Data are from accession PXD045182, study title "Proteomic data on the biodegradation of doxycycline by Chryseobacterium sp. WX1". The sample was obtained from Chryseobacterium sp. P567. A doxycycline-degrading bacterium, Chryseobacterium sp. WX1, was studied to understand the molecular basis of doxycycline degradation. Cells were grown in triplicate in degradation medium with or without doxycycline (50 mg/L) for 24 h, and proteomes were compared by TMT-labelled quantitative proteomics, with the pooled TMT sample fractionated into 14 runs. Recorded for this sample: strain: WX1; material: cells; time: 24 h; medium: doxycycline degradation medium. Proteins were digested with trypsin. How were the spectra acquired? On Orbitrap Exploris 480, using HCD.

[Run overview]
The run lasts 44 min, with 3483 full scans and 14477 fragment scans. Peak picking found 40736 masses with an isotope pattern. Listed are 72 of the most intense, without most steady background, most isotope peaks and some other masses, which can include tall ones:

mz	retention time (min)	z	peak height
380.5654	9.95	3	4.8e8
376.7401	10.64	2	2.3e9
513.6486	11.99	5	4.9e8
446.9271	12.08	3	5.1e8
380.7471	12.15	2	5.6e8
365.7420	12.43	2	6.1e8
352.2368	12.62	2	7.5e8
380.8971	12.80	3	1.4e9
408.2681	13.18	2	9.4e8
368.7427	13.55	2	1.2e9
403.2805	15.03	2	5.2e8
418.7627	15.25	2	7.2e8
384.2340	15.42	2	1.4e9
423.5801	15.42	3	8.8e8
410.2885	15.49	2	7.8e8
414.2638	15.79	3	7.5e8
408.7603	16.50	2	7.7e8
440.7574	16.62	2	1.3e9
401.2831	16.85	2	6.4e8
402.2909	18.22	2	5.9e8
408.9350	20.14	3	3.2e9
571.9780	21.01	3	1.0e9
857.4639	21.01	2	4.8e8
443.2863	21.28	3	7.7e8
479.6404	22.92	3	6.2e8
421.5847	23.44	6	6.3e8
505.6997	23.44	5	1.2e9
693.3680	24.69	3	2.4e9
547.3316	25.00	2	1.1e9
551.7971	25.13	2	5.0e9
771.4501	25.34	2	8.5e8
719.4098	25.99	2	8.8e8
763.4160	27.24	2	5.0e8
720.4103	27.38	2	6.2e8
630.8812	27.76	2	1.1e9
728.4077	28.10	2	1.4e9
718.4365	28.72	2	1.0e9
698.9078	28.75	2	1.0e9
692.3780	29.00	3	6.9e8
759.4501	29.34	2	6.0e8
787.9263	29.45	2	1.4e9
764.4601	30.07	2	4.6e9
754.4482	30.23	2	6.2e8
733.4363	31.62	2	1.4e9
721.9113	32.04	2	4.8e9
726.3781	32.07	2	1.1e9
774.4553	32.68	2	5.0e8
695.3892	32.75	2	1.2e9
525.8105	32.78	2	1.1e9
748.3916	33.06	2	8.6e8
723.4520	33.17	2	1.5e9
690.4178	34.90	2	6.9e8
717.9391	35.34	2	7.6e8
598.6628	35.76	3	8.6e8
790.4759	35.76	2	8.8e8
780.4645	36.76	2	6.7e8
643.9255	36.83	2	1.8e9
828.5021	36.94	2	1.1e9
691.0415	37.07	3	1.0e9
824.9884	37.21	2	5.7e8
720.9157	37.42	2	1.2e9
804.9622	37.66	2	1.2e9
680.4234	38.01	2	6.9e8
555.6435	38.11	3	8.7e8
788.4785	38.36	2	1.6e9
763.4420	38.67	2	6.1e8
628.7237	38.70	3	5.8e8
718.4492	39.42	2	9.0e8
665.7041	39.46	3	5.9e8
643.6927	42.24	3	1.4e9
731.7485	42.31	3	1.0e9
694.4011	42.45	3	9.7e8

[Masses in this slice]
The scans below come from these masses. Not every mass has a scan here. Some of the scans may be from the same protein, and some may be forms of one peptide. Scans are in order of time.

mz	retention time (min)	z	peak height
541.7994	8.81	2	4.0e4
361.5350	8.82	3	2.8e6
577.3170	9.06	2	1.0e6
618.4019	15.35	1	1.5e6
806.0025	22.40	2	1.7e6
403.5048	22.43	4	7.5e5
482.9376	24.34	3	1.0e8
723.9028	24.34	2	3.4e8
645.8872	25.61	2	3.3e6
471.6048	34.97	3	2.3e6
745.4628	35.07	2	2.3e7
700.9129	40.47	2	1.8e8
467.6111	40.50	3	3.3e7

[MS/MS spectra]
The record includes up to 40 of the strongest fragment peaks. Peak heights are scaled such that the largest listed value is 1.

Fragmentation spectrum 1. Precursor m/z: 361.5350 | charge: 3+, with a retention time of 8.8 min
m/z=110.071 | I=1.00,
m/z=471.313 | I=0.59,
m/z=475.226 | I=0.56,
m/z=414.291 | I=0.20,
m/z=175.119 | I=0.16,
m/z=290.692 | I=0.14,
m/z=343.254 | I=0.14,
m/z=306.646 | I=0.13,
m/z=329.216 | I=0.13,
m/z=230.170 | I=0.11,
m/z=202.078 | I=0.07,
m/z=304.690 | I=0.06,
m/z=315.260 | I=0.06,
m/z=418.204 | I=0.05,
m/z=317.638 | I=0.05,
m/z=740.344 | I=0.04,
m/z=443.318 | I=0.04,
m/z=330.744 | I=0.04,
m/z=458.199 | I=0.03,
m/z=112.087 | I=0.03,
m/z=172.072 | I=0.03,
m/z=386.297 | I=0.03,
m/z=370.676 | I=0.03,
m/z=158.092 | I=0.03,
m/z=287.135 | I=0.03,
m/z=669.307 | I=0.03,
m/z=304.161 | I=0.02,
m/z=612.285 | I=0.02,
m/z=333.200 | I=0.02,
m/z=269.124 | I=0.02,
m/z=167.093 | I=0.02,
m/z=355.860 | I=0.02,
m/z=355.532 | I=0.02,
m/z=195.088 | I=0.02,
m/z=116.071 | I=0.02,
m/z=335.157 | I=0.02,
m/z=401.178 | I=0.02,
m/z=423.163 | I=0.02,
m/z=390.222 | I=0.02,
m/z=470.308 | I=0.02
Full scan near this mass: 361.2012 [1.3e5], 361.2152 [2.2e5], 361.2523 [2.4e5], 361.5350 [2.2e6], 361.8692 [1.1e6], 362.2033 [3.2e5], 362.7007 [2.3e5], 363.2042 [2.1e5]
Annotation: y1 at 175.119, y2 at 304.161, y3 at 418.204, y4 at 475.226, y5 at 612.285, y5(2+) at 306.646, y6 at 669.307, y6(2+) at 335.157, y7 at 740.344, y7(2+) at 370.676, b1 at 343.254, b2 at 414.291, b3 at 471.313, b4(2+) at 304.690, b5(2+) at 333.200, b6(2+) at 390.222, y1-NH3 at 158.092, y2-NH3 at 287.135, y3-NH3 at 401.178, y4-NH3 at 458.199, a1 at 315.260, a2 at 386.297, a3 at 443.318, precursor-H2O(3+) at 355.532, precursor-NH3(3+) at 355.860, internal GH-CO at 167.093, internal GN at 172.072, internal GH at 195.088, immonium H at 110.071, immonium R-NH3 at 112.087, cleaved tag at 230.170
What it could be:
1. [+229.1629]-LAGHGNER	very high
Source protein: M48 family peptidase (EU348_13420, A0A411DP76, Chryseobacterium indologenes)

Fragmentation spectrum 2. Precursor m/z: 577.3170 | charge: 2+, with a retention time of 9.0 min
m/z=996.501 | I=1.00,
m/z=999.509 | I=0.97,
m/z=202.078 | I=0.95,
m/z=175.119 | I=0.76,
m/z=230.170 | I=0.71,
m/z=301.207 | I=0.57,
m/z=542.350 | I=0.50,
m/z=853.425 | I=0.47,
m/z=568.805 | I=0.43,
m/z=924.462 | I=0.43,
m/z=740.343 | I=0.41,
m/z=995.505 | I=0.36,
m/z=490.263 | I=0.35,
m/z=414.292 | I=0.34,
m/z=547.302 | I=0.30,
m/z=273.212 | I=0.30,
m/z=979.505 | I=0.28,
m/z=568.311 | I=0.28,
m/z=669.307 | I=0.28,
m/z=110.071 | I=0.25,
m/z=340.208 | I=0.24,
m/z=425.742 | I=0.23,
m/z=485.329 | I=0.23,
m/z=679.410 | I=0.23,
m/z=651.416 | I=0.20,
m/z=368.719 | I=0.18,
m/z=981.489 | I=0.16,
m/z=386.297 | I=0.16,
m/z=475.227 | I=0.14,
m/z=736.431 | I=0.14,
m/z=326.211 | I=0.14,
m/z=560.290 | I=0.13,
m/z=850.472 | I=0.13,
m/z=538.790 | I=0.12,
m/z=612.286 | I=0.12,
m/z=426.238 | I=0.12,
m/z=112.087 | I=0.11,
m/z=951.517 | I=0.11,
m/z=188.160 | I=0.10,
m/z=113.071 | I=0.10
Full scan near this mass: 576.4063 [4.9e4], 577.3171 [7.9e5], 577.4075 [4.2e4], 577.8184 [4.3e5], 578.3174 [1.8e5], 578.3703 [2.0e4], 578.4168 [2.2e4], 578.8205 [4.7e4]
Compared with scan 1, the neutral mass is about 71.04 Da heavier. Shared peaks include that scan's y1, y4, y5, y6 and y7. Moved by the same mass, divided by the ion's charge: that scan's b1 to 414.292 (b2 here), b2 to 485.329 (b3 here), b3 to 542.350 (b4 here), b4(2+) to 340.208 (b5(2+) here), b5(2+) to 368.719 (b6(2+) here).
Annotation: y1 at 175.119, y4 at 475.227, y5 at 612.286, y6 at 669.307, y7 at 740.343, y8 at 853.425, b1 at 301.207, b2 at 414.292, b3 at 485.329, b4 at 542.350, b5 at 679.410, b5(2+) at 340.208, b6 at 736.431, b6(2+) at 368.719, b7 at 850.472, b7(2+) at 425.742, b8(2+) at 490.263, a1 at 273.212, a2 at 386.297, a5 at 651.416, precursor-H2O(2+) at 568.311, precursor-NH3(2+) at 568.805, immonium H at 110.071, immonium R-NH3 at 112.087, cleaved tag at 230.170
What it could be:
1. [+229.1629]-ALAGHGNER	very high
Source protein: M48 family peptidase (EU348_13420, A0A411DP76, Chryseobacterium indologenes)

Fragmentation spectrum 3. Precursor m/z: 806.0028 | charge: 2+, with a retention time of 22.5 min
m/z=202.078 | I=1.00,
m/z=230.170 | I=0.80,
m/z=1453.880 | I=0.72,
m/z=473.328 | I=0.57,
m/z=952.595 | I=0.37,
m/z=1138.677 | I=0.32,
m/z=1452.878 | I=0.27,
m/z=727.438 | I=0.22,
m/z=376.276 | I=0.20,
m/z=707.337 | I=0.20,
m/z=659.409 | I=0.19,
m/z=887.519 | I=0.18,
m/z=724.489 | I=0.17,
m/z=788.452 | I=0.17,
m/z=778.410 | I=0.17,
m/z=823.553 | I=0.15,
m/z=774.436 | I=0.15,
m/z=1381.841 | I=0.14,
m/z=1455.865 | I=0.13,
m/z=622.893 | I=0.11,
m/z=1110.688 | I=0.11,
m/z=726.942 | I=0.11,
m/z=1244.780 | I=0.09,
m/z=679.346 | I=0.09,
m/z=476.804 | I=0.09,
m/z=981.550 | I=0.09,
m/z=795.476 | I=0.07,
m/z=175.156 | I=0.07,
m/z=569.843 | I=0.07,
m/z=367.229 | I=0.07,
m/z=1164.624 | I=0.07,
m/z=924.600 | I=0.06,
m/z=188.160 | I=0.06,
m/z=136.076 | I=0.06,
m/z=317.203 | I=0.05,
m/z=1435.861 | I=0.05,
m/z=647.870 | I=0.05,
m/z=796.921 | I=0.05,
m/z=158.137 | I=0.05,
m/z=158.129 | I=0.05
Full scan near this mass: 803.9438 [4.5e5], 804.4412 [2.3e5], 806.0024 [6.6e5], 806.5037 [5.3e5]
Annotation: y1 at 376.276, y2 at 473.328, y3 at 659.409, y4 at 788.452, y5 at 887.519, y6 at 1244.780, y6(2+) at 622.893, b1 at 367.229, b2 at 724.489, b3 at 823.553, b4 at 952.595, b4(2+) at 476.804, b5 at 1138.677, b5(2+) at 569.843, a4 at 924.600, a5 at 1110.688, cleaved tag at 230.170
What it could be:
1. [+229.1629]-HK[+229.1629]VEWPK[+229.1629]	very high
Source protein: Protein translocase subunit SecE (secE, A0A1Z3W4X0, Chryseobacterium indologenes)

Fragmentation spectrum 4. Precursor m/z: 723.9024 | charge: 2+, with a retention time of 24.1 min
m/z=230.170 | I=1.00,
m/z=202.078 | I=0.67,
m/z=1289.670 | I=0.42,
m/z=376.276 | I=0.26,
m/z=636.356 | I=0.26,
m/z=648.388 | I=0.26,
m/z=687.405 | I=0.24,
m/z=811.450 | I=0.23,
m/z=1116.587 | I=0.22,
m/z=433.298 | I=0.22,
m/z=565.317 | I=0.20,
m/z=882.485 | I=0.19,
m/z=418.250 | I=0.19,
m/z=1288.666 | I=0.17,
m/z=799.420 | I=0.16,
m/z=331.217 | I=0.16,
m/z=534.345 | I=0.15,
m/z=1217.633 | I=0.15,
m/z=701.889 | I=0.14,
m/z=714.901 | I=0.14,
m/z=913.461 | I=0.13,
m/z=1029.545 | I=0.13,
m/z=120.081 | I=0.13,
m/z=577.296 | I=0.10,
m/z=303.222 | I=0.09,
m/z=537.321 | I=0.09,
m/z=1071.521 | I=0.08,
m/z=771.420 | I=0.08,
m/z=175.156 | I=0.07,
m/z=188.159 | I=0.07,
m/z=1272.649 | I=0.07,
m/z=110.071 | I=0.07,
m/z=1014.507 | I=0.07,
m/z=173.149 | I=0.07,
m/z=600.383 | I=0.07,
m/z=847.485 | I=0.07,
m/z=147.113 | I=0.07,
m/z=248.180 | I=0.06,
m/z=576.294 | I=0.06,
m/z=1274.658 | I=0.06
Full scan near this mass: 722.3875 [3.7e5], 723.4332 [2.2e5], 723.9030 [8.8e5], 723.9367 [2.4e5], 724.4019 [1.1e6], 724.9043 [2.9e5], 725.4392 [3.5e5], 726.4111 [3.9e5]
Annotation: y1 at 376.276, y2 at 433.298, y3 at 534.345, y4 at 648.388, y5 at 811.450, y6 at 882.485, y8 at 1116.587, b1 at 331.217, b2 at 418.250, b3 at 565.317, b4 at 636.356, b5 at 799.420, b6 at 913.461, b7 at 1014.507, b8 at 1071.521, a1 at 303.222, a3 at 537.321, a5 at 771.420, precursor-H2O(2+) at 714.901, immonium F at 120.081, cleaved tag at 230.170
What it could be:
1. [+229.1629]-TSFAYNTGK[+229.1629]	very high
Source protein: TonB-dependent receptor (EG352_16380, A0AAD0YY40, Chryseobacterium indologenes)

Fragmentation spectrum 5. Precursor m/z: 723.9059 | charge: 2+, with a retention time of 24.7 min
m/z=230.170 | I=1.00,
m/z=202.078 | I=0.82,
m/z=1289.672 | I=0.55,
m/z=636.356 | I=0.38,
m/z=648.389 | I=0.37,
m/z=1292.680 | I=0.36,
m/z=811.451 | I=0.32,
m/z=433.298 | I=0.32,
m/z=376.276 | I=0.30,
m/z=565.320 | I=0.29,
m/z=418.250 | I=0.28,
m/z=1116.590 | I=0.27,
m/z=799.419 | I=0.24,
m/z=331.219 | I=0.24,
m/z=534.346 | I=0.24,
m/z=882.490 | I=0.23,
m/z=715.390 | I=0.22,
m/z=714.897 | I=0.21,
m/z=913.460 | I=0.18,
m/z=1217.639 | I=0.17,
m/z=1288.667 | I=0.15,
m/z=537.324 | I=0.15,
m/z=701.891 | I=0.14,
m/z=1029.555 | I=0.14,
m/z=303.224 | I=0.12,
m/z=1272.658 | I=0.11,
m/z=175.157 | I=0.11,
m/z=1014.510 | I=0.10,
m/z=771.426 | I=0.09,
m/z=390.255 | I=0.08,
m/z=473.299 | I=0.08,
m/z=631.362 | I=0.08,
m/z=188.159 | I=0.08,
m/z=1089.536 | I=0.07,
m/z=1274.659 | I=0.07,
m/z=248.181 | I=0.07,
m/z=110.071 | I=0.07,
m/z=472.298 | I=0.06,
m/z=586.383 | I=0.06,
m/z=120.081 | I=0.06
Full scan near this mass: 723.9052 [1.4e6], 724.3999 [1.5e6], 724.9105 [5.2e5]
The same precursor as scan 4. Recurring here: that scan's b7, y1, y2, y3, y4, y5, y6 and y8.
Annotation: y1 at 376.276, y2 at 433.298, y3 at 534.346, y4 at 648.389, y5 at 811.451, y6 at 882.490, y7 at 1029.555, y8 at 1116.590, b1 at 331.219, b2 at 418.250, b3 at 565.320, b4 at 636.356, b5 at 799.419, b6 at 913.460, b7 at 1014.510, y4-NH3 at 631.362, a1 at 303.224, a2 at 390.255, a3 at 537.324, a5 at 771.426, precursor-H2O(2+) at 714.897, precursor-NH3(2+) at 715.390, immonium F at 120.081, cleaved tag at 230.170
What it could be:
1. [+229.1629]-TSFAYNTGK[+229.1629]	very high
Source protein: TonB-dependent receptor (EG352_16380, A0AAD0YY40, Chryseobacterium indologenes)

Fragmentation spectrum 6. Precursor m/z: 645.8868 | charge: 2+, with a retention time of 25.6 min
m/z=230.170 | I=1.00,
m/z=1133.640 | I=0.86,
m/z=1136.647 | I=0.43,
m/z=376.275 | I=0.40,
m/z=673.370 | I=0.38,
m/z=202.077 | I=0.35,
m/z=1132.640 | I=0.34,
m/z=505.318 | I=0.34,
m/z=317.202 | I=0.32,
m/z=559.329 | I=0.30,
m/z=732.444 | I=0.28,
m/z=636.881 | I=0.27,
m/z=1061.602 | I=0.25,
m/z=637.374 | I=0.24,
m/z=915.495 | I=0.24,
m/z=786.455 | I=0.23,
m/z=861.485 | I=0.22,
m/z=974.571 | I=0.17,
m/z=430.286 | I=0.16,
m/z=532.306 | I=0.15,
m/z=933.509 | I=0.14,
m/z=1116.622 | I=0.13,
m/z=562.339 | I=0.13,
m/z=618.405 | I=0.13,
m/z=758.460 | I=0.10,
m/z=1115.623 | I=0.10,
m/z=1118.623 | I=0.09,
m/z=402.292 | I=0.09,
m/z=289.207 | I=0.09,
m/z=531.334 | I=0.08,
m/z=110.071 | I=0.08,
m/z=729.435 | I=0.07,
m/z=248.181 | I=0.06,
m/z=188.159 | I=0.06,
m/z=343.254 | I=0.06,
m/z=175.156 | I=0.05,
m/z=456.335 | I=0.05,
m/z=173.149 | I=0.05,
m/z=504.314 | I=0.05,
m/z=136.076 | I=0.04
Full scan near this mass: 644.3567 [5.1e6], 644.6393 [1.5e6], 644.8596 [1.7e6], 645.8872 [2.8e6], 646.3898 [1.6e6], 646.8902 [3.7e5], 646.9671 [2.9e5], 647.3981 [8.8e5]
Annotation: y1 at 376.275, y2 at 505.318, y3 at 618.405, y4 at 732.444, y5 at 861.485, y6 at 974.571, b1 at 317.202, b2 at 430.286, b3 at 559.329, b4 at 673.370, b5 at 786.455, b6 at 915.495, a1 at 289.207, a2 at 402.292, a3 at 531.334, a5 at 758.460, precursor-H2O(2+) at 636.881, precursor-NH3(2+) at 637.374, cleaved tag at 230.170
What it could be:
1. [+229.1629]-SLENLEK[+229.1629]	moderate
2. [+229.1629]-SLENIEK[+229.1629]	very low
3. [+229.1629]-SIENIEK[+229.1629]	very low
Leucine and isoleucine cannot be told apart here.
Source protein: a variant or close relative of Uncharacterized protein (EU348_16240, A0A411DQI2, Chryseobacterium indologenes)

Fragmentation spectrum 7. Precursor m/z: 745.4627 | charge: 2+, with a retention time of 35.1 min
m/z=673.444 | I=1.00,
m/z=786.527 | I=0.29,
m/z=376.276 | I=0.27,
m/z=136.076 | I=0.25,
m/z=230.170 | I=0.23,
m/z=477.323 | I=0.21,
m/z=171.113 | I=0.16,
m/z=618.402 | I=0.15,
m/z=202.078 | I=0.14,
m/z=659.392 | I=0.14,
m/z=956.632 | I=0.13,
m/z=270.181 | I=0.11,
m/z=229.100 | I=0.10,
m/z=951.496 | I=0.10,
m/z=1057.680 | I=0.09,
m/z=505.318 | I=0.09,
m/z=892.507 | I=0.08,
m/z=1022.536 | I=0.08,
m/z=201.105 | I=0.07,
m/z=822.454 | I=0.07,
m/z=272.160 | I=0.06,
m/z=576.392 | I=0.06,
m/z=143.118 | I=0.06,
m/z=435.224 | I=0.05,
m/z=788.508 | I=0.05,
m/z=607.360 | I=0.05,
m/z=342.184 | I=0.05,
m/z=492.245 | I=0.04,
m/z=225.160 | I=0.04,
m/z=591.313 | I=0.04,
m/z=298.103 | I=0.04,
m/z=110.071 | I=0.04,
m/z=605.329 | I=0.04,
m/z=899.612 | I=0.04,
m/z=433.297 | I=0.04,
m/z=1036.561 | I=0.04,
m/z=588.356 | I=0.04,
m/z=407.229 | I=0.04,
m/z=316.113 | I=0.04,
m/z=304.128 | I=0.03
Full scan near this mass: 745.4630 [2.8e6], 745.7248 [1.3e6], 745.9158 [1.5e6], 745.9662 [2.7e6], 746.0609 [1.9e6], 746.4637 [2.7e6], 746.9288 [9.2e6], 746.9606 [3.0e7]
Annotation: y1 at 376.276, y2 at 477.323, y3 at 576.392, y4 at 673.444, y5 at 786.527, y6 at 899.612, y7 at 956.632, y8 at 1057.680, b2 at 171.113, b3 at 270.181, b6 at 591.313, a2 at 143.118, internal TGI at 272.160, internal AVYT at 435.224, immonium Y at 136.076, cleaved tag at 230.170
What it could be:
1. VAVYTGILPVTK[+229.1629]	very high
Source protein: M48 family peptidase (EU348_13420, A0A411DP76, Chryseobacterium indologenes)

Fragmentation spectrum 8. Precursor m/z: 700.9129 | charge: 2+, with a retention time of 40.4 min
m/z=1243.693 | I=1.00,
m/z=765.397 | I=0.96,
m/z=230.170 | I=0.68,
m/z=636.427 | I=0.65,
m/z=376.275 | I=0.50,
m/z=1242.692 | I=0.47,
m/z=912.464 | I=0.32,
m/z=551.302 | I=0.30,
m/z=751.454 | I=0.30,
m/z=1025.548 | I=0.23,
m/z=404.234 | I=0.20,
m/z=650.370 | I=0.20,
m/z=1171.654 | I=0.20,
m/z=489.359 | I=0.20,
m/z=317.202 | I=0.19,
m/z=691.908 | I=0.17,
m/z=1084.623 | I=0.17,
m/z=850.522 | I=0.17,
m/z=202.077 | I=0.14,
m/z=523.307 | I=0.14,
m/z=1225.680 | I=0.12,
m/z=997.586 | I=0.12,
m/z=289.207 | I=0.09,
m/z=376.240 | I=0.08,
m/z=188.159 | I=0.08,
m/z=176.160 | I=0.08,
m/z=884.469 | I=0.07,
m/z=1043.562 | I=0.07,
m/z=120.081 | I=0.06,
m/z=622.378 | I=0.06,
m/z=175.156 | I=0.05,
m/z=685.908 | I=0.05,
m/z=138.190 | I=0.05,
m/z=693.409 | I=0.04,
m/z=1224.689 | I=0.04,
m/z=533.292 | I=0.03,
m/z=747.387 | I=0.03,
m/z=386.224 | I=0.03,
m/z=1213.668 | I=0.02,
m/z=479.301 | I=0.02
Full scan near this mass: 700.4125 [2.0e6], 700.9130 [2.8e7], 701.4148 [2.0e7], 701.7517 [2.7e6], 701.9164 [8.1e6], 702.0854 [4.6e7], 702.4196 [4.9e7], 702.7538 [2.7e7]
Annotation: y1 at 376.275, y2 at 489.359, y3 at 636.427, y4 at 751.454, y5 at 850.522, y6 at 997.586, y7 at 1084.623, b1 at 317.202, b2 at 404.234, b3 at 551.302, b4 at 650.370, b5 at 765.397, b6 at 912.464, b7 at 1025.548, b2-H2O at 386.224, b3-H2O at 533.292, b5-H2O at 747.387, a1 at 289.207, a2 at 376.240, a3 at 523.307, a4 at 622.378, a6 at 884.469, precursor-H2O(2+) at 691.908, immonium F at 120.081, cleaved tag at 230.170
What it could be:
1. [+229.1629]-SSFVDFLK[+229.1629]	very high
Source protein: Protein translocase subunit SecE (secE, A0A1Z3W4X0, Chryseobacterium indologenes)

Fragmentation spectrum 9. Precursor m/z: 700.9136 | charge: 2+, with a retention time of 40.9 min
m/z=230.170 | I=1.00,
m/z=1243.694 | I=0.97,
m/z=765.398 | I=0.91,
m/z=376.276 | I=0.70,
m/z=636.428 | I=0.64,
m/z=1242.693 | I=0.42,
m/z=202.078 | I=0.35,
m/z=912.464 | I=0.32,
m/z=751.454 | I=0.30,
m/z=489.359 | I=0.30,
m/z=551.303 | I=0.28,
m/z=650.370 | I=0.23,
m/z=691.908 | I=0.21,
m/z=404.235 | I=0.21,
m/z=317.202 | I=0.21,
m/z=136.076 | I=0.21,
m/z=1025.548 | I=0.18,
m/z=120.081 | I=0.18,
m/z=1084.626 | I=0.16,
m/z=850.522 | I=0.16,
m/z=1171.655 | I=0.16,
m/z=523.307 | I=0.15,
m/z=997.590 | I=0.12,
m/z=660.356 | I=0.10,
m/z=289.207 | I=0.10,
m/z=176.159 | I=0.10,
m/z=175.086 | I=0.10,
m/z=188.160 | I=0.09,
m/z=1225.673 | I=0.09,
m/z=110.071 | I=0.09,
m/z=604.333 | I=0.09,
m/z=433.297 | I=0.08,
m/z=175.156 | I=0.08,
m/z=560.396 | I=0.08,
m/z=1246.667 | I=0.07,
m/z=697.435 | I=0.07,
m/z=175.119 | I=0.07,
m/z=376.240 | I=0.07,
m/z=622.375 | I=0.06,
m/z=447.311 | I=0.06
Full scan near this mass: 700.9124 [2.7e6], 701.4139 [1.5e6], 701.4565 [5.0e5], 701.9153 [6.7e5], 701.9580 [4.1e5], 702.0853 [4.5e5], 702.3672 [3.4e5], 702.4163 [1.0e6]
The same precursor as scan 8. Shared peaks include scan 8's b7, y1, y2, y3, y4, y5, y6 and y7.
Annotation: y1 at 376.276, y2 at 489.359, y3 at 636.428, y4 at 751.454, y5 at 850.522, y6 at 997.590, y7 at 1084.626, b1 at 317.202, b2 at 404.235, b3 at 551.303, b4 at 650.370, b5 at 765.398, b6 at 912.464, b7 at 1025.548, a1 at 289.207, a2 at 376.240, a3 at 523.307, a4 at 622.375, precursor-H2O(2+) at 691.908, immonium F at 120.081, cleaved tag at 230.170
What it could be:
1. [+229.1629]-SSFVDFLK[+229.1629]	very high
Source protein: Protein translocase subunit SecE (secE, A0A1Z3W4X0, Chryseobacterium indologenes)

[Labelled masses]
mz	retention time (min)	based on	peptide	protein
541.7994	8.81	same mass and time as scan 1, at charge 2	[+229.1629]-LAGHGNER	M48 family peptidase (A0A411DP76)
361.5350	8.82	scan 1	[+229.1629]-LAGHGNER	M48 family peptidase (A0A411DP76)
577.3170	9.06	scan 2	[+229.1629]-ALAGHGNER	M48 family peptidase (A0A411DP76)
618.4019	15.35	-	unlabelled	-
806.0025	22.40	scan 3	[+229.1629]-HK[+229.1629]VEWPK[+229.1629]	secE
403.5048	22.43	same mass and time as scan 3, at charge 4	[+229.1629]-HK[+229.1629]VEWPK[+229.1629]	secE
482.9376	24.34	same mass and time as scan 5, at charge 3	[+229.1629]-TSFAYNTGK[+229.1629]	TonB-dependent receptor (A0AAD0YY40)
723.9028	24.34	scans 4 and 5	[+229.1629]-TSFAYNTGK[+229.1629]	TonB-dependent receptor (A0AAD0YY40)
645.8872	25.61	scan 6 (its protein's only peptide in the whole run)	[+229.1629]-SLENLEK[+229.1629] (I or L uncertain)	a variant or close relative of Uncharacterized protein (A0A411DQI2) (rests on one peptide)
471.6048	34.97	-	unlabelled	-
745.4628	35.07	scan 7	VAVYTGILPVTK[+229.1629]	M48 family peptidase (A0A411DP76)
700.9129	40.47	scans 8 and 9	[+229.1629]-SSFVDFLK[+229.1629]	secE
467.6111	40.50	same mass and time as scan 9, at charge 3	[+229.1629]-SSFVDFLK[+229.1629]	secE

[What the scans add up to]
- Scans 1, 2 and 7: 3 peptides of M48 family peptidase (EU348_13420, A0A411DP76, Chryseobacterium indologenes). These scans cover residues 114-125 and 141-149 of its 268 residues.
- Scans 3, 8 and 9: 2 peptides of Protein translocase subunit SecE (secE, A0A1Z3W4X0, Chryseobacterium indologenes). These scans cover residues 2-9 and 17-23 of its 68 residues.